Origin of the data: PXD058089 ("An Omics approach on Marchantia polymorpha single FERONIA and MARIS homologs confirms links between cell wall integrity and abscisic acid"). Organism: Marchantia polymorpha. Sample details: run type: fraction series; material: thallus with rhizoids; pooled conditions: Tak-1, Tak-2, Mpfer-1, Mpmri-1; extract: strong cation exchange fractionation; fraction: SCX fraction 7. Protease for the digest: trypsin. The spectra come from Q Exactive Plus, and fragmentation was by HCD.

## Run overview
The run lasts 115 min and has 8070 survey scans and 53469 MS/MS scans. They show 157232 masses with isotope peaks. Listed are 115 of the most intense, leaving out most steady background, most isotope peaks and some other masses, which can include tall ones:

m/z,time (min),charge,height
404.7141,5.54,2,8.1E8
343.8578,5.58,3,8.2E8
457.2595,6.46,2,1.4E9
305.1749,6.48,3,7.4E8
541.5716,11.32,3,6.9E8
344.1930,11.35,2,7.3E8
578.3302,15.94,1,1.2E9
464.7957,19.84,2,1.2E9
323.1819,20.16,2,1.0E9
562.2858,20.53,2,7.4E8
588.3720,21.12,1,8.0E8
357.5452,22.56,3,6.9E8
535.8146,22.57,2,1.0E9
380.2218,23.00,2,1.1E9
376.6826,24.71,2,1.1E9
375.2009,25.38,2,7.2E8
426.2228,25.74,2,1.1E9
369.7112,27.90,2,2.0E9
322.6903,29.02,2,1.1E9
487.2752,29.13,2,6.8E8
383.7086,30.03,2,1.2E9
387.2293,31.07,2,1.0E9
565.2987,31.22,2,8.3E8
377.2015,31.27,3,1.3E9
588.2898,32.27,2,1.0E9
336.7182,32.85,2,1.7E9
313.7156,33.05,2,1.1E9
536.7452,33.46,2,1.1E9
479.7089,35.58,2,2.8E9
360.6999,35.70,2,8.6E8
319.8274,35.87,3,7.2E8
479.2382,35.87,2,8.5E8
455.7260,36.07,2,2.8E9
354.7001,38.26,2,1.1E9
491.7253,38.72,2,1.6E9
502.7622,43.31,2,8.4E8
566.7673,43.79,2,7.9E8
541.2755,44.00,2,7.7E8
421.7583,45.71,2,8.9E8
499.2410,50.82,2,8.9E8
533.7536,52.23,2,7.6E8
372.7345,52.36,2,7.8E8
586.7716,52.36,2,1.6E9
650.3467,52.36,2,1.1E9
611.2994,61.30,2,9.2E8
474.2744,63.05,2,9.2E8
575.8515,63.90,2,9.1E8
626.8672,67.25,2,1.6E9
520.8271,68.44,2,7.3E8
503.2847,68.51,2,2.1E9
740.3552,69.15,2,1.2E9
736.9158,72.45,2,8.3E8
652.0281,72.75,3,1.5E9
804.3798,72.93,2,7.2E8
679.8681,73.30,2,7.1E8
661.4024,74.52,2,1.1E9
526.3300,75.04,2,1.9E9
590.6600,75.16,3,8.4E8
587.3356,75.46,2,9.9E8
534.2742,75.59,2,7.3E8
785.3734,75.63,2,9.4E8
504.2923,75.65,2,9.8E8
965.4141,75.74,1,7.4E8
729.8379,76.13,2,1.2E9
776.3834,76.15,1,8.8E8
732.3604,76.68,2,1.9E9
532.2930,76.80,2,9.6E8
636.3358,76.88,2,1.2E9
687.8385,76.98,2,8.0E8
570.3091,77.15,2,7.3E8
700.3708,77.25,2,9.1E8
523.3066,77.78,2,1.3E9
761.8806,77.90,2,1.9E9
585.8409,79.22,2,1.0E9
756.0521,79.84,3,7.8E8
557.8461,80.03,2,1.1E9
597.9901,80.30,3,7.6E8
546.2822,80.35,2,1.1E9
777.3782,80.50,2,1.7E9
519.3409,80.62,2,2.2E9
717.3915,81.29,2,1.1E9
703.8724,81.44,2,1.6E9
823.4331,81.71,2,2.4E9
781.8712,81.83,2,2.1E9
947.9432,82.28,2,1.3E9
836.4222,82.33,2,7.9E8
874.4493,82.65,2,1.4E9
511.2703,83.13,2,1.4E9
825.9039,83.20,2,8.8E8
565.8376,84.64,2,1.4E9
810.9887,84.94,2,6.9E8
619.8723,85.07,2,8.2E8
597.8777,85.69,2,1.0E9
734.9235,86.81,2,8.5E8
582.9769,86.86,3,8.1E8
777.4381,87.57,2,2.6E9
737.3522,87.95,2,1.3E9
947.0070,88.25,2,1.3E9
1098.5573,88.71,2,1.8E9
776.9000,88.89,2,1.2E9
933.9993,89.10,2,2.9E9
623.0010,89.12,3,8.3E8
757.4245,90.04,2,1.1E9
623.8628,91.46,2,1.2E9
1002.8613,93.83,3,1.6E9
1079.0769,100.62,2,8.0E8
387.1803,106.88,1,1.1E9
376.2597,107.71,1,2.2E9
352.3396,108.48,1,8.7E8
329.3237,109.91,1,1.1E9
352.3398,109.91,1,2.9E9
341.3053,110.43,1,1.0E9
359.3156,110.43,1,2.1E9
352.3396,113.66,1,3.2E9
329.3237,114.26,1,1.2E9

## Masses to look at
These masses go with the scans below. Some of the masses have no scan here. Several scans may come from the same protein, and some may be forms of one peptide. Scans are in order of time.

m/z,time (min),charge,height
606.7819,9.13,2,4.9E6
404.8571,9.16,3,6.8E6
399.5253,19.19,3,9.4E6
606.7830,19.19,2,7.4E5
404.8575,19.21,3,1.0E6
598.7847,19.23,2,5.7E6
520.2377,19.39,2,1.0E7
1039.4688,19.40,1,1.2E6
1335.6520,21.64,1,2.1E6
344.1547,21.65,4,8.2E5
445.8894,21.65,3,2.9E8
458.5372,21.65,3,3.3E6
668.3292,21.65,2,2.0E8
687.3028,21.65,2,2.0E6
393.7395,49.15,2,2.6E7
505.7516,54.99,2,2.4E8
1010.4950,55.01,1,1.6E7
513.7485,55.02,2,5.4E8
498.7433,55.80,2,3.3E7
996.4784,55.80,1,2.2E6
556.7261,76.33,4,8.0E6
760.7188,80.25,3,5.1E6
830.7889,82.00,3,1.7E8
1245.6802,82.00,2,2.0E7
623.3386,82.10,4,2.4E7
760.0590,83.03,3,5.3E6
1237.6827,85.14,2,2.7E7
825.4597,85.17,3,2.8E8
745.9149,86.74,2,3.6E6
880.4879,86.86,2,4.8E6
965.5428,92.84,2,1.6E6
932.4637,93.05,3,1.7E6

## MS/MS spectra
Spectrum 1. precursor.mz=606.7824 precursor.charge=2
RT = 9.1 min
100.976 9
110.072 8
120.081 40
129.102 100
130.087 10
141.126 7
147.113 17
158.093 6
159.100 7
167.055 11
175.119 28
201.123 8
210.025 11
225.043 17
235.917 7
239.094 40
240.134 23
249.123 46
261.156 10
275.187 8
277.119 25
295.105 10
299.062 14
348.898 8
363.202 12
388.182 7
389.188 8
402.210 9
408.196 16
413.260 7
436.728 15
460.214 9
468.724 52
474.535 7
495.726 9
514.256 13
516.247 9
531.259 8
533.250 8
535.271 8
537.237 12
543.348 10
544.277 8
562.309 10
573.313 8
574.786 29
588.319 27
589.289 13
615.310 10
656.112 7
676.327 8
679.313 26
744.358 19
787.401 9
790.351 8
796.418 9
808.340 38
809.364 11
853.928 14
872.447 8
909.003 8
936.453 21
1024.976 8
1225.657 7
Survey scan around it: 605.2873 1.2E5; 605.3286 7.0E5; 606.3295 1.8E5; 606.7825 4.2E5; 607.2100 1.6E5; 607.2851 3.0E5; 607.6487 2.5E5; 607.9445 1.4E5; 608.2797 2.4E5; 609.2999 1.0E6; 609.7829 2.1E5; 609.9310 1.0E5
Candidate peptides:
1. FEKEAAEM[Oxidation]NK, 0.99
Peak annotations: y1 at 147.113 | y2 at 261.156 | y3 at 408.196 | y4 at 537.237 | y6 at 679.313 | y7 at 808.340 | y8 at 936.453 | y8++ at 468.724 | y9++ at 533.250 | b2 at 277.119 | b6 at 676.327 | y1-H2O at 129.102 | y1-NH3 at 130.087 | y5-CH4SO at 544.277 | y6-CH4SO at 615.310 | y7-CH4SO at 744.358 | y7-H2O at 790.351 | y8-CH4SO at 872.447 | y8-CH4SO++ at 436.728 | y8-NH3++ at 460.214 | b3-NH3 at 388.182 | b4-H2O at 516.247 | a2 at 249.123 | precursor-CH4SO++ at 574.786 | imm F at 120.081

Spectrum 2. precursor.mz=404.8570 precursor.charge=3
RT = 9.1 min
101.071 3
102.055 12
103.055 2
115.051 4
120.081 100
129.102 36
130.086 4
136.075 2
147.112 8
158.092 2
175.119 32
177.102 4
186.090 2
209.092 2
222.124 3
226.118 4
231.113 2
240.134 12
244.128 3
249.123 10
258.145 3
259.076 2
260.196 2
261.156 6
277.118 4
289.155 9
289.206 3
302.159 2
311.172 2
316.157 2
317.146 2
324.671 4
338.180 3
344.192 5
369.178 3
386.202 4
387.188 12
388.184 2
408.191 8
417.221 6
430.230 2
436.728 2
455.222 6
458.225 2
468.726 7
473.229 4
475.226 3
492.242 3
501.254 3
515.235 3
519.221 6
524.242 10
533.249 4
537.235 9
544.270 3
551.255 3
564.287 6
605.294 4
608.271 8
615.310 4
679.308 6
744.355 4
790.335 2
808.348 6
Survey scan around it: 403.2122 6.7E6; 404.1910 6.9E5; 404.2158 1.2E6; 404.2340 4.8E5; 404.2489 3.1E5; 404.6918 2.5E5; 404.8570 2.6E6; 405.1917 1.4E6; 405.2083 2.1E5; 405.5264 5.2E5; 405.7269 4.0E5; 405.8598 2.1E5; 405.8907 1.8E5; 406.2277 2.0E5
The same neutral mass as scan 1, in a different charge state and at about the same time. Recurring here: scan 1's y1, y2, y3, y4, y6, y7, y8++ and y9++.
Candidate peptides:
1. FEKEAAEM[Oxidation]NK, 0.99
Peak annotations: y1 at 147.112 | y2 at 261.156 | y3 at 408.191 | y4 at 537.235 | y5 at 608.271 | y6 at 679.308 | y7 at 808.348 | y8++ at 468.726 | y9++ at 533.249 | b2 at 277.118 | b5 at 605.294 | y1-H2O at 129.102 | y1-NH3 at 130.086 | y2-NH3 at 244.128 | y3-CH4SO at 344.192 | y4-H2O at 519.221 | y5-CH4SO at 544.270 | y6-CH4SO at 615.310 | y7-CH4SO at 744.355 | y7-H2O at 790.335 | y8-CH4SO++ at 436.728 | y9-H2O++ at 524.242 | b3-NH3 at 388.184 | a2 at 249.123 | internal EK-H2O at 240.134 | internal EK at 258.145 | internal EKE-H2O at 369.178 | internal EKE at 387.188 | internal EKEA at 458.225 | imm E at 102.055 | imm F at 120.081

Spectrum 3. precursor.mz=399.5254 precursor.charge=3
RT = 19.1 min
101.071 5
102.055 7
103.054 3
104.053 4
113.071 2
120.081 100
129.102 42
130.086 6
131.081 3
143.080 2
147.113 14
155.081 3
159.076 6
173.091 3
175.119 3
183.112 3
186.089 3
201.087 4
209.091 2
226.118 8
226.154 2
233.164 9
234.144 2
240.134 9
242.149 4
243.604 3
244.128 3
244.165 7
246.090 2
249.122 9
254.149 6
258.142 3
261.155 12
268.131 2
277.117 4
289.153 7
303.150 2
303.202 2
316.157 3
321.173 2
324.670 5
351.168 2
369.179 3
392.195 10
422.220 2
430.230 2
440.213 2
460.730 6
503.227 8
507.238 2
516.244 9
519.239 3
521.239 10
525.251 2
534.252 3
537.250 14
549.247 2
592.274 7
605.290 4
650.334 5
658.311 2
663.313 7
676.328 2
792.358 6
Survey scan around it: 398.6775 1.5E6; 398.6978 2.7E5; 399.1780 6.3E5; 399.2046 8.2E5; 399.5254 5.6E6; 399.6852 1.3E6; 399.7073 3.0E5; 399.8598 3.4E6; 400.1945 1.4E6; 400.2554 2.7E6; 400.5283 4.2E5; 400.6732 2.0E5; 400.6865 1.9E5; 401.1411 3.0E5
Relative to scan 2, this peptide measures about 15.99 Da lighter. Shared peaks include that scan's b2, b5, y1 and y2. Moved by the same mass: that scan's y3 to 392.195, y4 to 521.239, y5 to 592.274, y6 to 663.313, y7 to 792.358.
Candidate peptides:
1. FEKEAAEMNK, 0.99
Peak annotations: y1 at 147.113 | y2 at 261.155 | y2++ at 131.081 | y3 at 392.195 | y4 at 521.239 | y5 at 592.274 | y6 at 663.313 | y7 at 792.358 | y8++ at 460.730 | y9++ at 525.251 | b2 at 277.117 | b4 at 534.252 | b5 at 605.290 | b5++ at 303.150 | b6 at 676.328 | y1-H2O at 129.102 | y1-NH3 at 130.086 | y2-NH3 at 244.128 | y4-H2O at 503.227 | b4-H2O at 516.244 | b6-H2O at 658.311 | a2 at 249.122 | internal AA at 143.080 | internal EA-CO at 173.091 | internal EA at 201.087 | internal EK-H2O at 240.134 | internal MN at 246.090 | internal EK at 258.142 | imm E at 102.055 | imm M at 104.053 | imm F at 120.081

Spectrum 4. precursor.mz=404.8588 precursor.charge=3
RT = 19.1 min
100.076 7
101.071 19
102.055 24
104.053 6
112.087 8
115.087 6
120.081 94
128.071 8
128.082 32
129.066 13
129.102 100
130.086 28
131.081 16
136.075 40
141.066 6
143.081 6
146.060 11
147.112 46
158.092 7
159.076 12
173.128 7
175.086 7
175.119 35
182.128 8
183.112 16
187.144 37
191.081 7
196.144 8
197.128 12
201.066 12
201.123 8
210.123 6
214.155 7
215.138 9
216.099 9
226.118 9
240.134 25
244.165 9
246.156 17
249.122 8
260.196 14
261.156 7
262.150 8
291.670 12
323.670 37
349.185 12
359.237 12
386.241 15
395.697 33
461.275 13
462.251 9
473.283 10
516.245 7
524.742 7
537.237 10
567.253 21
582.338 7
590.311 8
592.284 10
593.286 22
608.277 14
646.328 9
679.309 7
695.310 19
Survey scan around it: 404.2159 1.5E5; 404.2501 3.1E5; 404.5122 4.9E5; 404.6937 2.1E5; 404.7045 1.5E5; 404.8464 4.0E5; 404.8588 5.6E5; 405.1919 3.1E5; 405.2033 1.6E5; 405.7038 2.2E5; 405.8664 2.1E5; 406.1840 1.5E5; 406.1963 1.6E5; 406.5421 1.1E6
The same neutral mass as scan 1, at another charge, but 10 min later. Recurring here: scan 1's y1, y2, y4 and y6.
Candidate peptides:
1. FEKEAAEM[Oxidation]NK, 0.95
Peak annotations: y1 at 147.112 | y2 at 261.156 | y2++ at 131.081 | y4 at 537.237 | y5 at 608.277 | y6 at 679.309 | y1-H2O at 129.102 | y1-NH3 at 130.086 | y9-NH3++ at 524.742 | b4-H2O at 516.245 | a2 at 249.122 | imm E at 102.055 | imm M at 104.053 | imm F at 120.081

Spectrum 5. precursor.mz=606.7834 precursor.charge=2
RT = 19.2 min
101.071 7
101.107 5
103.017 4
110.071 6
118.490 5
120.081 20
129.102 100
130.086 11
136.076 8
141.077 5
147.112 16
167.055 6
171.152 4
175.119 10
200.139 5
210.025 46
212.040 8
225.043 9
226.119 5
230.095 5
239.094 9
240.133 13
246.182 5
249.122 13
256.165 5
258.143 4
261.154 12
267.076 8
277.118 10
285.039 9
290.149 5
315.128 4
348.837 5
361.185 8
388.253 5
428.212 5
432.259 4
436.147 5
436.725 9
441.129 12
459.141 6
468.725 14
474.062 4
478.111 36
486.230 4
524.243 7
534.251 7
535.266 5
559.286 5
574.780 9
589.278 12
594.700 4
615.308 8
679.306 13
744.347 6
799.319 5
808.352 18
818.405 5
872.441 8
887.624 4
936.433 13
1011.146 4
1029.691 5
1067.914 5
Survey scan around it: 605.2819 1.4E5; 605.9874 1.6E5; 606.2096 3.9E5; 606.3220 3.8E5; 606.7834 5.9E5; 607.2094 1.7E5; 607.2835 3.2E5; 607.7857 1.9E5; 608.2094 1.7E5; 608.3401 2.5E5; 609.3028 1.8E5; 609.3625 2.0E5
Same precursor as scan 1, but 10 min later. The peaks in common include scan 1's b2, y1, y2, y6, y7, y8 and y8++.
Candidate peptides:
1. FEKEAAEM[Oxidation]NK, 0.99
Peak annotations: y1 at 147.112 | y2 at 261.154 | y6 at 679.306 | y7 at 808.352 | y8 at 936.433 | y8++ at 468.725 | b2 at 277.118 | b4 at 534.251 | y1-H2O at 129.102 | y1-NH3 at 130.086 | y6-CH4SO at 615.308 | y7-CH4SO at 744.347 | y8-CH4SO at 872.441 | y8-CH4SO++ at 436.725 | y9-H2O++ at 524.243 | a2 at 249.122 | precursor-CH4SO++ at 574.780 | imm K at 101.107 | imm F at 120.081

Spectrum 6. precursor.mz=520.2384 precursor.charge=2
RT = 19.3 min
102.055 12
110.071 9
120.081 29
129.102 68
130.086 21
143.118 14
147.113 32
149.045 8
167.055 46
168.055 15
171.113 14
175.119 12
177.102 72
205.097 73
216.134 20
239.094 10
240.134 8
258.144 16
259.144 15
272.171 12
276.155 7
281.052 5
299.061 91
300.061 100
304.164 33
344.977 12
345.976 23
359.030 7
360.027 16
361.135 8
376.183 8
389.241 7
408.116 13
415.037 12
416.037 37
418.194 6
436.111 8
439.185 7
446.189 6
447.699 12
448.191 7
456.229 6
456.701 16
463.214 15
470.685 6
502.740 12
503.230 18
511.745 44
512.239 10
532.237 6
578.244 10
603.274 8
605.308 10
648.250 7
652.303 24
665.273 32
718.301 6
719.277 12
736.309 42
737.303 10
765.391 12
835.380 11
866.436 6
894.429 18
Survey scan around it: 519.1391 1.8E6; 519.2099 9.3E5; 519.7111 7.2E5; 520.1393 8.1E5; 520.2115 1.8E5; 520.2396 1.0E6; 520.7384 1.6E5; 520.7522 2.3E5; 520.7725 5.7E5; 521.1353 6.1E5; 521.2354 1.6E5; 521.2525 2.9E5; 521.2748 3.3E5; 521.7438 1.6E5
Candidate peptides:
1. GFVASDSKND, 0.99
Peak annotations: y3 at 376.183 | y4 at 463.214 | y5 at 578.244 | y6 at 665.273 | y7 at 736.309 | y8 at 835.380 | y8++ at 418.194 | b2 at 205.097 | b3 at 304.164 | y4-NH3 at 446.189 | y6-NH3 at 648.250 | y7-H2O at 718.301 | y7-NH3 at 719.277 | a2 at 177.102 | internal VAS-H2O at 240.134 | internal VAS at 258.144 | internal ASDS at 361.135 | imm F at 120.081

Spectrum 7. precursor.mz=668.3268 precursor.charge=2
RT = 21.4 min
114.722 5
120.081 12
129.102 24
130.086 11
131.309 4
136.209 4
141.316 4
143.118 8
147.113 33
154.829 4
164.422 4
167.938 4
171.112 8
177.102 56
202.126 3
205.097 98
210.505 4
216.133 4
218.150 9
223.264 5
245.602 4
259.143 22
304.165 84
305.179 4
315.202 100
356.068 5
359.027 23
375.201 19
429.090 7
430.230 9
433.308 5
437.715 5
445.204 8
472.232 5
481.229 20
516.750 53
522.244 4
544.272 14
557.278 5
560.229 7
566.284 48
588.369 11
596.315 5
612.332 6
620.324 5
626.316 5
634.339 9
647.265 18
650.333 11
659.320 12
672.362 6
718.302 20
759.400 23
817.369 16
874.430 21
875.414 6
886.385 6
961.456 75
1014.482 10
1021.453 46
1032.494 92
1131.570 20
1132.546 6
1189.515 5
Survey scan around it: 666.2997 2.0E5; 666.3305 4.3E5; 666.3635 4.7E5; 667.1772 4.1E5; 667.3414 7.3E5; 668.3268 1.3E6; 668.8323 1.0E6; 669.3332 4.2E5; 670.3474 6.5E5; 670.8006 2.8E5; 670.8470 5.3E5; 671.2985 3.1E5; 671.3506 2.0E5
Compared with scan 6, this peptide measures about 296.18 Da heavier. The peaks in common include scan 6's b2 and b3. Shifted by that mass: that scan's y3 to 672.362 (y6 here), y4 to 759.400 (y7 here), y5 to 874.430 (y8 here), y6 to 961.456 (y9 here), y7 to 1032.494 (y10 here).
Candidate peptides:
1. GFVASDSKNDPAK, 0.90
Peak annotations: y1 at 147.113 | y2 at 218.150 | y3 at 315.202 | y4 at 430.230 | y5 at 544.272 | y6 at 672.362 | y7 at 759.400 | y8 at 874.430 | y8++ at 437.715 | y9 at 961.456 | y9++ at 481.229 | y10 at 1032.494 | y10++ at 516.750 | y11 at 1131.570 | y11++ at 566.284 | b2 at 205.097 | b3 at 304.165 | b4 at 375.201 | b10 at 1021.453 | y1-H2O at 129.102 | y1-NH3 at 130.086 | y9-H2O++ at 472.232 | y10-H2O at 1014.482 | y11-H2O++ at 557.278 | b9-NH3++ at 445.204 | a2 at 177.102 | precursor-H2O++ at 659.320 | internal VA-CO at 143.118 | internal VA at 171.112 | internal SK at 216.133 | imm F at 120.081

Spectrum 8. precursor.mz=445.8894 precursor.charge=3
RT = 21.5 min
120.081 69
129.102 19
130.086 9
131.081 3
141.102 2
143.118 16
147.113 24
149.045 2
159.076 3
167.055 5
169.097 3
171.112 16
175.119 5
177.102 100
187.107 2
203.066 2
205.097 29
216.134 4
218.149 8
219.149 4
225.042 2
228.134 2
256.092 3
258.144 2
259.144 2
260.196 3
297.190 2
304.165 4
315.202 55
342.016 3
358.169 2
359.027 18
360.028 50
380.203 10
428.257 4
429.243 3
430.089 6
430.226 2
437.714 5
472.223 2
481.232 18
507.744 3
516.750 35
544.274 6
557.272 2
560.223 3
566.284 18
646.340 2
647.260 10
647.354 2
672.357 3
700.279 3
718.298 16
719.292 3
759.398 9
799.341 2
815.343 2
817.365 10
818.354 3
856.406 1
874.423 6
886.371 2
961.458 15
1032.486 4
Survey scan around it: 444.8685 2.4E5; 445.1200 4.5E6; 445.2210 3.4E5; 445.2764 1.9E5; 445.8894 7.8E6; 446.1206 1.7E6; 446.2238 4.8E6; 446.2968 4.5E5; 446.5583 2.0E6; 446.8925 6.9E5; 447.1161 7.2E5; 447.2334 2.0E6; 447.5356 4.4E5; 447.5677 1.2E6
Same neutral mass as scan 7, in a different charge state and at about the same time. Recurring here: scan 7's y7, y8, y8++, y9, y9++, y10, y10++ and y11++.
Candidate peptides:
1. GFVASDSKNDPAK, 0.99
Peak annotations: y1 at 147.113 | y2 at 218.149 | y3 at 315.202 | y4 at 430.226 | y5 at 544.274 | y7 at 759.398 | y7++ at 380.203 | y8 at 874.423 | y8++ at 437.714 | y9 at 961.458 | y9++ at 481.232 | y10 at 1032.486 | y10++ at 516.750 | y11++ at 566.284 | b2 at 205.097 | b3 at 304.165 | y1-H2O at 129.102 | y1-NH3 at 130.086 | y3-H2O at 297.190 | y8-H2O at 856.406 | y9-H2O++ at 472.223 | y10-H2O++ at 507.744 | a2 at 177.102 | internal AS-CO at 131.081 | internal PA-CO at 141.102 | internal VA-CO at 143.118 | internal AS at 159.076 | internal PA at 169.097 | internal VA at 171.112 | internal SD at 203.066 | internal SK at 216.134 | internal VAS at 258.144 | internal KND at 358.169 | imm F at 120.081

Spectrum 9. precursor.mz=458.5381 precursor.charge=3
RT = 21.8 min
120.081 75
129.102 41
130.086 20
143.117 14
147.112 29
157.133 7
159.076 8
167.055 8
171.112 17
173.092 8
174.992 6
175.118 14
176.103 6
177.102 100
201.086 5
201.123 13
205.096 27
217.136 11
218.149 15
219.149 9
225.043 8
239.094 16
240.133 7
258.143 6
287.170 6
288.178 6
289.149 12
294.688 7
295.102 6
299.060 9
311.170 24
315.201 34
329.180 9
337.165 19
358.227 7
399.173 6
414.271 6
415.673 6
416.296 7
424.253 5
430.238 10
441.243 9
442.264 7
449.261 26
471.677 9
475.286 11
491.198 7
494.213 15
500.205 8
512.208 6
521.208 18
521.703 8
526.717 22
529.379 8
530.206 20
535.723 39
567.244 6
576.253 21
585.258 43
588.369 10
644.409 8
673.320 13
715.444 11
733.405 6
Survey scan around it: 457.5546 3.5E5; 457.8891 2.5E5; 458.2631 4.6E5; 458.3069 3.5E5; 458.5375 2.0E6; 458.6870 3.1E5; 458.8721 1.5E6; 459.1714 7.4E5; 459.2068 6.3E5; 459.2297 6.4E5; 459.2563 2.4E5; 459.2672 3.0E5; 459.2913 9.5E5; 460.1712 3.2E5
Against scan 8, the neutral mass is about 37.95 Da heavier. Recurring here: scan 8's b2, y1, y2 and y3. Shifted by that mass, divided by the ion's charge: that scan's y9++ to 500.205, y10++ to 535.723, y11++ to 585.258.
Candidate peptides:
1. GFVASDSKNDPAK and a calcium ion in place of two protons (+37.947 Da), position not fixed by the fragments, 0.90
Peak annotations: y1 at 147.112 | y2 at 218.149 | y3 at 315.201 | y9++ at 500.205 | y10++ at 535.723 | y11++ at 585.258 | b2 at 205.096 | b8++ at 415.673 | b10++ at 530.206 | y1-H2O at 129.102 | y1-NH3 at 130.086 | y2-NH3 at 201.123 | y9-H2O++ at 491.198 | y10-H2O++ at 526.717 | y11-H2O++ at 576.253 | a2 at 177.102 | internal VA-CO at 143.117 | internal AS at 159.076 | internal VA at 171.112 | internal VAS-H2O at 240.133 | internal VAS at 258.143 | imm F at 120.081

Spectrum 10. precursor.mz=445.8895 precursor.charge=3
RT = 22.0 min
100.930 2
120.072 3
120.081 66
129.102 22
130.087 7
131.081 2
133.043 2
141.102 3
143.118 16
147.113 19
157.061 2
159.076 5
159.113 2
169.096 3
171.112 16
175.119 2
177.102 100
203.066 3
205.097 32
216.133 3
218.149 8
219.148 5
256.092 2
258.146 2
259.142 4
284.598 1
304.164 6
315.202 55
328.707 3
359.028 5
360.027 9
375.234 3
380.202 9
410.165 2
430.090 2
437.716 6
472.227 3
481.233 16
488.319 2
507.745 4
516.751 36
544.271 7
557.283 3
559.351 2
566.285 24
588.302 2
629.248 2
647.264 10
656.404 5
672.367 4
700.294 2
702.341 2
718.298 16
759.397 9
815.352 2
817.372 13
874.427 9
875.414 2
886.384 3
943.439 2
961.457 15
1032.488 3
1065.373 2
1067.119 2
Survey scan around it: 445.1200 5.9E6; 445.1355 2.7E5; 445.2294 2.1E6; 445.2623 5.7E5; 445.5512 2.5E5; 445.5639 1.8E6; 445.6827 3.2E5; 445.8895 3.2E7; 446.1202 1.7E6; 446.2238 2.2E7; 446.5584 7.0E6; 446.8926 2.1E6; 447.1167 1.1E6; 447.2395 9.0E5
Same precursor as scan 8. The peaks in common include that scan's y7++, y8, y8++, y9, y9++, y10, y10++ and y11++.
Candidate peptides:
1. GFVASDSKNDPAK, 0.99
Peak annotations: y1 at 147.113 | y2 at 218.149 | y3 at 315.202 | y5 at 544.271 | y6 at 672.367 | y7 at 759.397 | y7++ at 380.202 | y8 at 874.427 | y8++ at 437.716 | y9 at 961.457 | y9++ at 481.233 | y10 at 1032.488 | y10++ at 516.751 | y11++ at 566.285 | b2 at 205.097 | b3 at 304.164 | y1-H2O at 129.102 | y1-NH3 at 130.087 | y9-H2O at 943.439 | y9-H2O++ at 472.227 | y10-H2O++ at 507.745 | y11-H2O++ at 557.283 | a2 at 177.102 | internal AS-CO at 131.081 | internal PA-CO at 141.102 | internal VA-CO at 143.118 | internal AS at 159.076 | internal PA at 169.096 | internal VA at 171.112 | internal SD at 203.066 | internal SK at 216.133 | internal VAS at 258.146 | imm F at 120.081

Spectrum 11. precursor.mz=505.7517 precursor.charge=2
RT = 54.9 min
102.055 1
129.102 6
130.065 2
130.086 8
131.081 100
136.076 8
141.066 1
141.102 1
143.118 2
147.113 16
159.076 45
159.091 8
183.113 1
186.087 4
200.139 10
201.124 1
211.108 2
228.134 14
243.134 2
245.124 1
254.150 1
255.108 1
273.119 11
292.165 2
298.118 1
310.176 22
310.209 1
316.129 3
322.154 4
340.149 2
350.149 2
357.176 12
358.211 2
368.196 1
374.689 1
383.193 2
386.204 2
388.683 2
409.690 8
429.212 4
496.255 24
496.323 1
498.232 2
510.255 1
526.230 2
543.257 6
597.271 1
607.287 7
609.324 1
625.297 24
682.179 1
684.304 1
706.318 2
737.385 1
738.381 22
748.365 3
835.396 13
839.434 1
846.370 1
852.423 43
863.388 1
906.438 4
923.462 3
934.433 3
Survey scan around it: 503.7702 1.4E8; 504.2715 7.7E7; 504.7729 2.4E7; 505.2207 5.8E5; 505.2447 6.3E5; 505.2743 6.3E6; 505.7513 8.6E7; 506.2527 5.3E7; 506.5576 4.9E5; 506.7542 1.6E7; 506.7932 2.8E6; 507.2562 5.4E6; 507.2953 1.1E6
Candidate peptides:
1. SANLEWYK, 0.99
Peak annotations: y1 at 147.113 | y2 at 310.176 | y3 at 496.255 | y4 at 625.297 | y5 at 738.381 | y6 at 852.423 | y7 at 923.462 | b2 at 159.076 | b3 at 273.119 | b4 at 386.204 | y1-H2O at 129.102 | y1-NH3 at 130.086 | y2-H2O at 292.165 | y4-H2O at 607.287 | y6-NH3 at 835.396 | y7-NH3 at 906.438 | b2-H2O at 141.066 | b3-H2O at 255.108 | b4-H2O at 368.196 | b6-NH3 at 684.304 | b7-H2O at 846.370 | a2 at 131.081 | a3 at 245.124 | internal AN at 186.087 | internal NL-CO at 200.139 | internal NL at 228.134 | internal LE at 243.134 | internal EW-H2O at 298.118 | internal EW at 316.129 | internal WY-CO at 322.154 | internal WY at 350.149 | internal NLE at 357.176 | internal LEW at 429.212 | internal NLEW at 543.257 | imm E at 102.055 | imm Y at 136.076 | imm W at 159.091

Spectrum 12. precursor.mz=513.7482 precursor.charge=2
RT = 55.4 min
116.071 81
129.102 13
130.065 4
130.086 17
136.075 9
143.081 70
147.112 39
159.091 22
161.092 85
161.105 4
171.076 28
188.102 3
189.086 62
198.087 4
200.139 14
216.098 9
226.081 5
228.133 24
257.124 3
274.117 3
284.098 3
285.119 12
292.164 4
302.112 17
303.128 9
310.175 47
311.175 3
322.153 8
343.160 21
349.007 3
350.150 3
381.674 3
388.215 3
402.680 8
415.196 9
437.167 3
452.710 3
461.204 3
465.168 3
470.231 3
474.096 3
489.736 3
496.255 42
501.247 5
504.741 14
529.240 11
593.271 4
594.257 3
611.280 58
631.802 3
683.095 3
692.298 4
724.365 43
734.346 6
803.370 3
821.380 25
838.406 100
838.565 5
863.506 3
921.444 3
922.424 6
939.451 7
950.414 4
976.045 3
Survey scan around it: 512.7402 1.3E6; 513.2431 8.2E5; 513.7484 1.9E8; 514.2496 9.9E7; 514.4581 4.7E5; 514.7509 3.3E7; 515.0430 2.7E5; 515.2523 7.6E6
Candidate peptides:
1. STNLDWYK, 0.99
Peak annotations: y1 at 147.112 | y2 at 310.175 | y3 at 496.255 | y4 at 611.280 | y5 at 724.365 | y6 at 838.406 | y7 at 939.451 | y7++ at 470.231 | b2 at 189.086 | b3 at 303.128 | y1-H2O at 129.102 | y1-NH3 at 130.086 | y2-H2O at 292.164 | y4-H2O at 593.271 | y4-NH3 at 594.257 | y6-NH3 at 821.380 | y7-H2O at 921.444 | y7-NH3 at 922.424 | b2-H2O at 171.076 | b3-H2O at 285.119 | a2 at 161.092 | precursor-H2O++ at 504.741 | internal TN-CO at 188.102 | internal TN-H2O at 198.087 | internal NL-CO at 200.139 | internal TN at 216.098 | internal NL at 228.133 | internal DW-CO at 274.117 | internal DW at 302.112 | internal WY-CO at 322.153 | internal NLD at 343.160 | internal WY at 350.150 | internal LDW at 415.196 | internal NLDW at 529.240 | imm Y at 136.075 | imm W at 159.091

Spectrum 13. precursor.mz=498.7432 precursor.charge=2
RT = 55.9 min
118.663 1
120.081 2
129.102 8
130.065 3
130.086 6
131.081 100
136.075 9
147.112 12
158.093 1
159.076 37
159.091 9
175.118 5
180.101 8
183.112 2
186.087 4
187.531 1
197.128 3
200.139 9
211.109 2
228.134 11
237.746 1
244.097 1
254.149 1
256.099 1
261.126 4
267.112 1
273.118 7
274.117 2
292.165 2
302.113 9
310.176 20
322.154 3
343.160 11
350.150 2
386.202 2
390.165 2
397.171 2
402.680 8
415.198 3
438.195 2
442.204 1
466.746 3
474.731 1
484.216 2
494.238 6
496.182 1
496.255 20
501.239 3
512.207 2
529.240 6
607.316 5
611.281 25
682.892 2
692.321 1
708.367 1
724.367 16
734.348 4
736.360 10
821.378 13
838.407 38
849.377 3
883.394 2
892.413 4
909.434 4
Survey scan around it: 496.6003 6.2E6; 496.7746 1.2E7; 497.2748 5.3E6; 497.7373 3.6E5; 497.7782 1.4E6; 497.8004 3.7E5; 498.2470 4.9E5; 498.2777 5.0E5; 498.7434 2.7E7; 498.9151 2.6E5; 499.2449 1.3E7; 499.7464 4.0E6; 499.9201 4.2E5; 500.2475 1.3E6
Candidate peptides:
1. SANLDWYK, 0.99
Peak annotations: y1 at 147.112 | y2 at 310.176 | y3 at 496.255 | y4 at 611.281 | y5 at 724.367 | y6 at 838.407 | b2 at 159.076 | b3 at 273.118 | b4 at 386.202 | y1-H2O at 129.102 | y1-NH3 at 130.086 | y2-H2O at 292.165 | y6-NH3 at 821.378 | y7-NH3 at 892.413 | a2 at 131.081 | internal AN-CO at 158.093 | internal AN at 186.087 | internal NL-CO at 200.139 | internal NL at 228.134 | internal DW-CO at 274.117 | internal DW at 302.113 | internal WY-CO at 322.154 | internal NLD at 343.160 | internal WY at 350.150 | internal LDW at 415.198 | internal NLDW at 529.240 | imm Y at 136.075 | imm W at 159.091

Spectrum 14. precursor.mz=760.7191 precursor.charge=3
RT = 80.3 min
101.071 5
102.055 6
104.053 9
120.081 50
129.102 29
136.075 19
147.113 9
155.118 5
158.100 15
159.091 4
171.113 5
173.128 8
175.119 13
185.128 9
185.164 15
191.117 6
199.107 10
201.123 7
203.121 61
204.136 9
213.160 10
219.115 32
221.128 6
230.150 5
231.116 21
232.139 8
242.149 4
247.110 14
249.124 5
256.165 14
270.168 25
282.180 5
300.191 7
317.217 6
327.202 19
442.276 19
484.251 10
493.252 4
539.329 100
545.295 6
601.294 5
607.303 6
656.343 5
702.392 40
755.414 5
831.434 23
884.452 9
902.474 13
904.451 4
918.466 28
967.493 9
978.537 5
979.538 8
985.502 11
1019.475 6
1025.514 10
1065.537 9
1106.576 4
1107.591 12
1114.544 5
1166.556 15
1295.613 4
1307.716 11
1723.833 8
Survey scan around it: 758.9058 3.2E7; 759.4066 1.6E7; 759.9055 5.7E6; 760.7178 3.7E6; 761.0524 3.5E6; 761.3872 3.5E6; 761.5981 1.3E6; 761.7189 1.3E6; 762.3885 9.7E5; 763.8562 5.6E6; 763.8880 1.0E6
Candidate peptides:
1. MVPTKPMTVETFSEYPPLGR, 0.99
Peak annotations: y1 at 175.119 | y2 at 232.139 | y4 at 442.276 | y5 at 539.329 | y5++ at 270.168 | y6 at 702.392 | y7 at 831.434 | y8 at 918.466 | y9 at 1065.537 | y11 at 1295.613 | y15 at 1723.833 | y18++ at 1025.514 | b2 at 231.116 | a2 at 203.121 | internal LG at 171.113 | internal TV-CO at 173.128 | internal PT at 199.107 | internal TV at 201.123 | internal TF-CO at 221.128 | internal TK at 230.150 | internal TF at 249.124 | internal PTK at 327.202 | internal PTKPMT at 656.343 | imm E at 102.055 | imm M at 104.053 | imm F at 120.081 | imm Y at 136.075

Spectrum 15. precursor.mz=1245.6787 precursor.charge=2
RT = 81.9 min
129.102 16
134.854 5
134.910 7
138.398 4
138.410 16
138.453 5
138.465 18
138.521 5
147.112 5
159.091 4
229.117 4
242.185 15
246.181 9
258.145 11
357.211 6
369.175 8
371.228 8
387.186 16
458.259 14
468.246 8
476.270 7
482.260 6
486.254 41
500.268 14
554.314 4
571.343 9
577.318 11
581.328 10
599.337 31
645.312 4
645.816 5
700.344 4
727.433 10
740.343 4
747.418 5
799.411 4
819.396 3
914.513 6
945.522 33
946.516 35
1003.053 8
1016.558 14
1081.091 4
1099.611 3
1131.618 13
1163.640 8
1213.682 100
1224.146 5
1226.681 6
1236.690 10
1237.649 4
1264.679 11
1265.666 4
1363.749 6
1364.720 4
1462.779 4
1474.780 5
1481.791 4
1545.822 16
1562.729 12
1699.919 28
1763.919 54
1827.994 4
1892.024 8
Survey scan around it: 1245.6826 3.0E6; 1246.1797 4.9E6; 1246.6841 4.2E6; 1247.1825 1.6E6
Candidate peptides:
1. VETGVIKPGM[Oxidation]VVTFAPTGLTTEVK, 0.99
Peak annotations: y1 at 147.112 | y2 at 246.181 | y4 at 476.270 | y5 at 577.318 | y7 at 747.418 | y9 at 945.522 | y10 at 1016.558 | y12 at 1264.679 | y13 at 1363.749 | y17 at 1763.919 | y18 at 1892.024 | y18++ at 946.516 | y19++ at 1003.053 | y21++ at 1081.091 | y22++ at 1131.618 | b2 at 229.117 | b4 at 387.186 | b5 at 486.254 | b6 at 599.337 | b7 at 727.433 | b12 at 1226.681 | b14 at 1474.780 | b15 at 1545.822 | y1-H2O at 129.102 | y3-H2O at 357.211 | y4-H2O at 458.259 | y17-CH4SO at 1699.919 | y18-CH4SO++ at 914.513 | b4-H2O at 369.175 | b5-H2O at 468.246 | b6-H2O at 581.328 | a6 at 571.343 | precursor-CH4SO++ at 1213.682 | internal IK at 242.185 | internal TGV at 258.145 | internal TGVI at 371.228

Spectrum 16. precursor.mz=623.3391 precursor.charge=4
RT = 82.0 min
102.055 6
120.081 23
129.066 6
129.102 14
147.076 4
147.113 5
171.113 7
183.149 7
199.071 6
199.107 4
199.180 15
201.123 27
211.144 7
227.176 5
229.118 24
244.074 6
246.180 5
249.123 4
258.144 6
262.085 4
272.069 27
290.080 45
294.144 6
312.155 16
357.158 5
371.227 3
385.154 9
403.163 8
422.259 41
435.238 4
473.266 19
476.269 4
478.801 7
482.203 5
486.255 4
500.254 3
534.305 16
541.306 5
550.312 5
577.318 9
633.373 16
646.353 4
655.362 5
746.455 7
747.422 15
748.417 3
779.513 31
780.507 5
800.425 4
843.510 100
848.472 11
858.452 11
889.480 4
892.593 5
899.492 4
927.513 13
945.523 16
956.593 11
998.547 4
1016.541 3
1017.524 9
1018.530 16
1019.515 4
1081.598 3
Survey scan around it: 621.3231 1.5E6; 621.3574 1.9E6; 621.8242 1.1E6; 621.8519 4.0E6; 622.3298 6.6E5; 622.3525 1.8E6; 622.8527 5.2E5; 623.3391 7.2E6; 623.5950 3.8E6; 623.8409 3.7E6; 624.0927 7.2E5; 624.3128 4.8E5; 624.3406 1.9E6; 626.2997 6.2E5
Same neutral mass as scan 15, at another charge and at about the same time. Recurring here: scan 15's b2, b5, y1, y2, y4, y5, y7 and y9.
Candidate peptides:
1. VETGVIKPGM[Oxidation]VVTFAPTGLTTEVK, 0.90
Peak annotations: y1 at 147.113 | y2 at 246.180 | y4 at 476.269 | y5 at 577.318 | y7 at 747.422 | y8 at 848.472 | y9 at 945.523 | y9++ at 473.266 | b2 at 229.118 | b5 at 486.255 | y1-H2O at 129.102 | y9-H2O at 927.513 | y10-H2O at 998.547 | b3-H2O at 312.155 | b13-H2O++ at 655.362 | a2 at 201.123 | internal TGV at 258.144 | internal TGVI at 371.227 | internal PGM[Oxidation]VV at 500.254 | imm E at 102.055 | imm F at 120.081

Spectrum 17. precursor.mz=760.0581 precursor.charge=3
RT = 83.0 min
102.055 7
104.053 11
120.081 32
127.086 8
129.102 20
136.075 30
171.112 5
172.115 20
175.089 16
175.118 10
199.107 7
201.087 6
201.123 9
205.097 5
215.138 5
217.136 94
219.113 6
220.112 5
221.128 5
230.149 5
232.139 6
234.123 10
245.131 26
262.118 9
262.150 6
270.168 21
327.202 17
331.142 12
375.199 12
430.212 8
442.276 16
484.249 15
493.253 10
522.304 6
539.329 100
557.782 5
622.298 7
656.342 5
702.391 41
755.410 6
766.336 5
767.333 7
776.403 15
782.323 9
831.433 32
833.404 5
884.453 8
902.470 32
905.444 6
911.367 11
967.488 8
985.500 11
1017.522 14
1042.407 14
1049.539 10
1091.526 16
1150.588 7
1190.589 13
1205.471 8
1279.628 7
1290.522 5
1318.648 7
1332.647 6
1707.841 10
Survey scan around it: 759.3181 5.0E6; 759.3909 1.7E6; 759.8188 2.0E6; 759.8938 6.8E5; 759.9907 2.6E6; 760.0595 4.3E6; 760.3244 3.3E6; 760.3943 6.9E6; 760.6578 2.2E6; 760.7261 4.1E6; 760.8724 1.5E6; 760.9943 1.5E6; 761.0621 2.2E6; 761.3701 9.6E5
Candidate peptides:
1. MIPTKPMTVETFAEYPPLGR, 0.99
Peak annotations: y1 at 175.118 | y2 at 232.139 | y4 at 442.276 | y5 at 539.329 | y5++ at 270.168 | y6 at 702.391 | y7 at 831.433 | y8 at 902.470 | y9 at 1049.539 | y10 at 1150.588 | y11 at 1279.628 | y15 at 1707.841 | y18++ at 1017.522 | b2 at 245.131 | y5-NH3 at 522.304 | y8-H2O at 884.453 | a2 at 217.136 | internal LG at 171.112 | internal PT at 199.107 | internal AE at 201.087 | internal TV at 201.123 | internal FA at 219.113 | internal TK at 230.149 | internal PTK at 327.202 | internal PTKPMT at 656.342 | imm E at 102.055 | imm M at 104.053 | imm F at 120.081 | imm Y at 136.075

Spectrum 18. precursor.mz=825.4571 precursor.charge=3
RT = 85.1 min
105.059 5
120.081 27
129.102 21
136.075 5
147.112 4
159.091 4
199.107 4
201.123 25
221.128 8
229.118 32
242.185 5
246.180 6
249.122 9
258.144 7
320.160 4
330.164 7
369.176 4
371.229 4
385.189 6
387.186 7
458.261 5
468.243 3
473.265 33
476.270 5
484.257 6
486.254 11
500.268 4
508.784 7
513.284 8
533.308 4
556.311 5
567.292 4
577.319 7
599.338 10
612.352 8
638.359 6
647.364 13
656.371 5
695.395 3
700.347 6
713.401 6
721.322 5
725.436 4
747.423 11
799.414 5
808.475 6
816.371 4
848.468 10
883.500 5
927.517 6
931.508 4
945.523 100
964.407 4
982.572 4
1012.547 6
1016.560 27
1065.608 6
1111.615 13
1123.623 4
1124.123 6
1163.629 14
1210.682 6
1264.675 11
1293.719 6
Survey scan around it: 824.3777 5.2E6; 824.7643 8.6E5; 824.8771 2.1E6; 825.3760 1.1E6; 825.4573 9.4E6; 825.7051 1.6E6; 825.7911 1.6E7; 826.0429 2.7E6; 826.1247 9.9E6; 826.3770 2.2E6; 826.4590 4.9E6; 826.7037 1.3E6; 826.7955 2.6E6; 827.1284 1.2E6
Relative to scan 16, this peptide measures about 15.98 Da lighter. Shared peaks include scan 16's y1, y2, y4, y5, y7, y8, y9 and y9++.
Candidate peptides:
1. VETGVIKPGMVVTFAPTGLTTEVK, 0.99
Peak annotations: y1 at 147.112 | y2 at 246.180 | y4 at 476.270 | y5 at 577.319 | y7 at 747.423 | y8 at 848.468 | y9 at 945.523 | y9++ at 473.265 | y10 at 1016.560 | y10++ at 508.784 | y11 at 1163.629 | y12 at 1264.675 | y22++ at 1123.623 | b2 at 229.118 | b3 at 330.164 | b4 at 387.186 | b5 at 486.254 | b6 at 599.338 | b10 at 1012.547 | b11 at 1111.615 | b11++ at 556.311 | b12 at 1210.682 | b13++ at 656.371 | y1-H2O at 129.102 | y4-H2O at 458.261 | y9-H2O at 927.517 | y10-NH3++ at 500.268 | b4-H2O at 369.176 | b5-H2O at 468.243 | b13-H2O at 1293.719 | b13-H2O++ at 647.364 | a2 at 201.123 | internal PT at 199.107 | internal TF-CO at 221.128 | internal IK at 242.185 | internal TF at 249.122 | internal TGV at 258.144 | internal TFA at 320.160 | internal TGVI at 371.229 | internal PGMV at 385.189 | internal PGMVV at 484.257 | imm F at 120.081 | y22++ isotope at 1124.123

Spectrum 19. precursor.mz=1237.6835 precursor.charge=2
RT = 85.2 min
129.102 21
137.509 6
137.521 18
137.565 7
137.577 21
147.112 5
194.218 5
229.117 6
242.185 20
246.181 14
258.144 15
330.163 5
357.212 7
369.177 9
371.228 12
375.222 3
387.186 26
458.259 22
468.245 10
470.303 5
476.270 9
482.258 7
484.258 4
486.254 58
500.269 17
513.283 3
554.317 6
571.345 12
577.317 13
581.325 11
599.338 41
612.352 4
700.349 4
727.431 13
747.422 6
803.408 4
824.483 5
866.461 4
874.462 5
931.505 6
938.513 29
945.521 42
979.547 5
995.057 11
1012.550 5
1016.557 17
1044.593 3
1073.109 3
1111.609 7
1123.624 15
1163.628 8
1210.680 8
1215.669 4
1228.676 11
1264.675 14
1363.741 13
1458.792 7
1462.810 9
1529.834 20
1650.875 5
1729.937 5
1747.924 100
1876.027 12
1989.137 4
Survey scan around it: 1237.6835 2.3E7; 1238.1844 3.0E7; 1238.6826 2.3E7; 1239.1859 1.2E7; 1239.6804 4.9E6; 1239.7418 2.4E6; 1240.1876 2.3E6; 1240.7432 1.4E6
The same neutral mass as scan 18, in a different charge state and at about the same time. Shared peaks include scan 18's y4, y5, y7, y9, y10, y11, y12 and y22++.
Candidate peptides:
1. VETGVIKPGMVVTFAPTGLTTEVK, 0.99
Peak annotations: y1 at 147.112 | y2 at 246.181 | y3 at 375.222 | y4 at 476.270 | y5 at 577.317 | y7 at 747.422 | y9 at 945.521 | y10 at 1016.557 | y11 at 1163.628 | y12 at 1264.675 | y13 at 1363.741 | y14 at 1462.810 | y16 at 1650.875 | y17 at 1747.924 | y17++ at 874.462 | y18 at 1876.027 | y18++ at 938.513 | y19++ at 995.057 | y20++ at 1044.593 | y21++ at 1073.109 | y22++ at 1123.624 | b2 at 229.117 | b3 at 330.163 | b4 at 387.186 | b5 at 486.254 | b6 at 599.338 | b7 at 727.431 | b8 at 824.483 | b10 at 1012.550 | b11 at 1111.609 | b12 at 1210.680 | b14 at 1458.792 | b15 at 1529.834 | y1-H2O at 129.102 | y3-H2O at 357.212 | y4-H2O at 458.259 | b4-H2O at 369.177 | b5-H2O at 468.245 | b6-H2O at 581.325 | a6 at 571.345 | precursor-H2O++ at 1228.676 | internal IK at 242.185 | internal TGV at 258.144 | internal TGVI at 371.228 | internal PGMVV at 484.258

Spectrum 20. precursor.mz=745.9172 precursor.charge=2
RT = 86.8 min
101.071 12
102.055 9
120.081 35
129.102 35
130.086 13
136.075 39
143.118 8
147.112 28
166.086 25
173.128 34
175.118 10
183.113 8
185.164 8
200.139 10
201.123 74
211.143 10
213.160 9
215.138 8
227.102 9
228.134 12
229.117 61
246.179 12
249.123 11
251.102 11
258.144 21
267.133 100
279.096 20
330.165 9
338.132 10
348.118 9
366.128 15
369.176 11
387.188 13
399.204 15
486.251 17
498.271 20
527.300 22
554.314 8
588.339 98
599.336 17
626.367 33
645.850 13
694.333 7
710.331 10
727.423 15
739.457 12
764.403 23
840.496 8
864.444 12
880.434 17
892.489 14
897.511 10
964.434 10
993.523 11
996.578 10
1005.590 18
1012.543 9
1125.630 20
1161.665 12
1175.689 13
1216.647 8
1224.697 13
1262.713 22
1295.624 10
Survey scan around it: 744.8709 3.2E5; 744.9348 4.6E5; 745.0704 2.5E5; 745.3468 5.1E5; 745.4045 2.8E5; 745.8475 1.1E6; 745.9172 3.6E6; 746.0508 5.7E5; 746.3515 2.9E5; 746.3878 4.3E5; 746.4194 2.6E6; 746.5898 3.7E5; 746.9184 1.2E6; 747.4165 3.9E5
Candidate peptides:
1. VETGVIKPGMLVTF, 0.99
Peak annotations: y1 at 166.086 | y2 at 267.133 | y7 at 764.403 | y8 at 892.489 | y11 at 1161.665 | y12 at 1262.713 | b2 at 229.117 | b3 at 330.165 | b4 at 387.188 | b5 at 486.251 | b6 at 599.336 | b10 at 1012.543 | b11 at 1125.630 | b12 at 1224.697 | y2-H2O at 249.123 | b4-H2O at 369.176 | b11-H2O++ at 554.314 | a2 at 201.123 | internal VI-CO at 185.164 | internal VI at 213.160 | internal TGV at 258.144 | internal PGML at 399.204 | internal PGMLV at 498.271 | imm E at 102.055 | imm F at 120.081

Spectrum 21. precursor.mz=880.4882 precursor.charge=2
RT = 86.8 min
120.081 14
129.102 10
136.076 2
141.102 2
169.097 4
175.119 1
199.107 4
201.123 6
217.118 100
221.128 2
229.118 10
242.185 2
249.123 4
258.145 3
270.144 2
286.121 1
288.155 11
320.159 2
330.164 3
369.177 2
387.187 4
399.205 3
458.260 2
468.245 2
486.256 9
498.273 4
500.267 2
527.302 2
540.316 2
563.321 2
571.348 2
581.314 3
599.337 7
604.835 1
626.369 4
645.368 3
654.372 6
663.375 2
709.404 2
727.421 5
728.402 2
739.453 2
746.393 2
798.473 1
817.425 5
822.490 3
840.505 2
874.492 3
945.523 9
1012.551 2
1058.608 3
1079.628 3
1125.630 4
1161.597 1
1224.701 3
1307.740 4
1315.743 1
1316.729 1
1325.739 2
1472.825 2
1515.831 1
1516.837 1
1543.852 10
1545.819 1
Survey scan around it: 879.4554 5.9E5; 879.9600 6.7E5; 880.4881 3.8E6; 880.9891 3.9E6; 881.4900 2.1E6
Against scan 20, the neutral mass is about 269.14 Da heavier. Recurring here: scan 20's b2, b3, b4, b5, b6, b10, b11 and b12.
Candidate peptides:
1. VETGVIKPGMLVTFAPT, 0.99
Peak annotations: y2 at 217.118 | y3 at 288.155 | y11++ at 581.314 | b2 at 229.118 | b3 at 330.164 | b4 at 387.187 | b5 at 486.256 | b6 at 599.337 | b10 at 1012.551 | b11 at 1125.630 | b11++ at 563.321 | b12 at 1224.701 | b13 at 1325.739 | b13++ at 663.375 | b14 at 1472.825 | b15 at 1543.852 | y2-H2O at 199.107 | y3-H2O at 270.144 | b4-H2O at 369.177 | b5-H2O at 468.245 | b13-H2O at 1307.740 | b13-H2O++ at 654.372 | b14-NH3++ at 728.402 | a2 at 201.123 | a5 at 458.260 | internal AP-CO at 141.102 | internal AP at 169.097 | internal TF-CO at 221.128 | internal IK at 242.185 | internal TF at 249.123 | internal TGV at 258.145 | internal PGM at 286.121 | internal TFA at 320.159 | internal PGML at 399.205 | internal PGMLV at 498.273 | imm F at 120.081

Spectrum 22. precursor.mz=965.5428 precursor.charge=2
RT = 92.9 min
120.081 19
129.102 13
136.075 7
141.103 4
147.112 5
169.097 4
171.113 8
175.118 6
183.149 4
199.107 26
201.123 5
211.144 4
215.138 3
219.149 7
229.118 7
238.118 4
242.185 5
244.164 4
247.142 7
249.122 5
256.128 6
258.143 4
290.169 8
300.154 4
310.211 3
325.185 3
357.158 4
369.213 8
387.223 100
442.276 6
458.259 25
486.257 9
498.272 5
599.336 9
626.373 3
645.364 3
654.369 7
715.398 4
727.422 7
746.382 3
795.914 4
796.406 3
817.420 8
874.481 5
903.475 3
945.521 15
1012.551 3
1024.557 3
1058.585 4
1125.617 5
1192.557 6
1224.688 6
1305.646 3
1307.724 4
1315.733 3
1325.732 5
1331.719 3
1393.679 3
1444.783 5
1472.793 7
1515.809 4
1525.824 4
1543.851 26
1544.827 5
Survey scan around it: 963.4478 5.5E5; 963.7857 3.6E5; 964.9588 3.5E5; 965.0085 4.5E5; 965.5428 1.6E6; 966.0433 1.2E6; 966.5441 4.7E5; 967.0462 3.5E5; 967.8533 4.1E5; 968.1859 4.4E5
Against scan 21, the neutral mass is about 170.11 Da heavier. Recurring here: that scan's b2, b5, b6, b10, b11, b12, b13 and b15. Moved by the same mass: that scan's y2 to 387.223 (y4 here), y3 to 458.259 (y5 here).
Candidate peptides:
1. VETGVIKPGMLVTFAPTGL, 0.99
Peak annotations: y3 at 290.169 | y4 at 387.223 | y5 at 458.259 | y13 at 1331.719 | b2 at 229.118 | b5 at 486.257 | b6 at 599.336 | b7 at 727.422 | b10 at 1012.551 | b11 at 1125.617 | b12 at 1224.688 | b13 at 1325.732 | b14 at 1472.793 | b15 at 1543.851 | y2-H2O at 171.113 | y4-H2O at 369.213 | b10-NH3++ at 498.272 | b13-H2O at 1307.724 | b13-H2O++ at 654.369 | b15-H2O at 1525.824 | a2 at 201.123 | internal AP-CO at 141.103 | internal AP at 169.097 | internal PT at 199.107 | internal PTG-H2O at 238.118 | internal IK at 242.185 | internal TF at 249.122 | internal PTG at 256.128 | internal TGV at 258.143 | imm F at 120.081

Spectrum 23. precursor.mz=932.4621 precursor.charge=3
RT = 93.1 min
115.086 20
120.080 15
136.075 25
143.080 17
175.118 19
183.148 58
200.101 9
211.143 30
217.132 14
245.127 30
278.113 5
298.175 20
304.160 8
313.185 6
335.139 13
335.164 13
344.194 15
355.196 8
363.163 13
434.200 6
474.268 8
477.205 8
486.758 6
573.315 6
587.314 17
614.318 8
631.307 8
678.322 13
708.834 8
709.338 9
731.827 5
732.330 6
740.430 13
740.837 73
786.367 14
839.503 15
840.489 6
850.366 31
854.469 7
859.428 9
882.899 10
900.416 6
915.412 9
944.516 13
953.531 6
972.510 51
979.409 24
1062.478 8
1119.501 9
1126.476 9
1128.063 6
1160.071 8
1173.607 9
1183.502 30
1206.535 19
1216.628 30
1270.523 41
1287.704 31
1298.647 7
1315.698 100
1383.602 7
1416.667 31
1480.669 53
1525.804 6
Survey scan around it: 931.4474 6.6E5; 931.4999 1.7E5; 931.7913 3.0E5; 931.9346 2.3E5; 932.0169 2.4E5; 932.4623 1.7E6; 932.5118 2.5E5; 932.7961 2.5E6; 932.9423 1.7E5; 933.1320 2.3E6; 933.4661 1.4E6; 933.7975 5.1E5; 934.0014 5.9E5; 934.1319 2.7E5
Candidate peptides: not identified

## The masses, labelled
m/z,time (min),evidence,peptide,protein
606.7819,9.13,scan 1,FEKEAAEM[Oxidation]NK,isoleucine--tRNA ligase (A0A176WLX9)
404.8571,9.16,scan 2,FEKEAAEM[Oxidation]NK,isoleucine--tRNA ligase (A0A176WLX9)
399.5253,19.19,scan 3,FEKEAAEMNK,isoleucine--tRNA ligase (A0A176WLX9)
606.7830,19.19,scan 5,FEKEAAEM[Oxidation]NK,isoleucine--tRNA ligase (A0A176WLX9)
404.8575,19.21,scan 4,FEKEAAEM[Oxidation]NK,isoleucine--tRNA ligase (A0A176WLX9)
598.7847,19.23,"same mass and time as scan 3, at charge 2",FEKEAAEMNK,isoleucine--tRNA ligase (A0A176WLX9)
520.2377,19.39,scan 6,GFVASDSKND,isoleucine--tRNA ligase (A0A176WLX9)
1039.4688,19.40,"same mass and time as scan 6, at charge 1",GFVASDSKND,isoleucine--tRNA ligase (A0A176WLX9)
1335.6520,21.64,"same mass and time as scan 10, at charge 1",GFVASDSKNDPAK,isoleucine--tRNA ligase (A0A176WLX9)
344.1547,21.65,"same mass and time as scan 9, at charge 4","GFVASDSKNDPAK, carrying a calcium ion in place of two protons (+37.947 Da) at an undetermined site",isoleucine--tRNA ligase (A0A176WLX9)
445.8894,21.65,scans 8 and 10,GFVASDSKNDPAK,isoleucine--tRNA ligase (A0A176WLX9)
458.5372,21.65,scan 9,GFVASDSKNDPAK with a calcium ion in place of two protons (+37.947 Da); the site is not settled,isoleucine--tRNA ligase (A0A176WLX9)
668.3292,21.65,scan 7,GFVASDSKNDPAK,isoleucine--tRNA ligase (A0A176WLX9)
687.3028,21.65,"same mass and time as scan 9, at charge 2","GFVASDSKNDPAK plus a calcium ion in place of two protons (+37.947 Da), site not determined",isoleucine--tRNA ligase (A0A176WLX9)
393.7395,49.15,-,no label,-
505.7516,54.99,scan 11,SANLEWYK,a variant or close relative of isoleucine--tRNA ligase (A0A176WLX9)
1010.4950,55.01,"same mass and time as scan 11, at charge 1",SANLEWYK,a variant or close relative of isoleucine--tRNA ligase (A0A176WLX9)
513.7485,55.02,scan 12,STNLDWYK,a variant or close relative of isoleucine--tRNA ligase (A0A176WLX9)
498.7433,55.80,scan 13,SANLDWYK,isoleucine--tRNA ligase (A0A176WLX9)
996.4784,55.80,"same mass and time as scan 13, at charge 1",SANLDWYK,isoleucine--tRNA ligase (A0A176WLX9)
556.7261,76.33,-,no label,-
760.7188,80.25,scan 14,MVPTKPMTVETFSEYPPLGR,a variant or close relative of isoleucine--tRNA ligase (A0A176WLX9)
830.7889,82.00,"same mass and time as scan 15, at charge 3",VETGVIKPGM[Oxidation]VVTFAPTGLTTEVK,isoleucine--tRNA ligase (A0A176WLX9)
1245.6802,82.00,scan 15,VETGVIKPGM[Oxidation]VVTFAPTGLTTEVK,isoleucine--tRNA ligase (A0A176WLX9)
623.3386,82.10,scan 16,VETGVIKPGM[Oxidation]VVTFAPTGLTTEVK,isoleucine--tRNA ligase (A0A176WLX9)
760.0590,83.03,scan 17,MIPTKPMTVETFAEYPPLGR,a variant or close relative of isoleucine--tRNA ligase (A0A176WLX9)
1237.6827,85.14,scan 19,VETGVIKPGMVVTFAPTGLTTEVK,isoleucine--tRNA ligase (A0A176WLX9)
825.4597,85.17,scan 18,VETGVIKPGMVVTFAPTGLTTEVK,isoleucine--tRNA ligase (A0A176WLX9)
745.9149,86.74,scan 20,VETGVIKPGMLVTF,a variant or close relative of isoleucine--tRNA ligase (A0A176WLX9)
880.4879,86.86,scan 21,VETGVIKPGMLVTFAPT,a variant or close relative of isoleucine--tRNA ligase (A0A176WLX9)
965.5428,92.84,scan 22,VETGVIKPGMLVTFAPTGL,a variant or close relative of isoleucine--tRNA ligase (A0A176WLX9)
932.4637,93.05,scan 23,no label,-

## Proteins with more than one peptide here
- Scans 1, 2, 3, 4, 5, 6, 7, 8, 9, 10, 11, 12, 13, 14, 15, 16, 17, 18, 19, 20, 21 and 22: 12 peptides of isoleucine--tRNA ligase (AXG93_4689s1280, A0A176WLX9) or of its close relatives.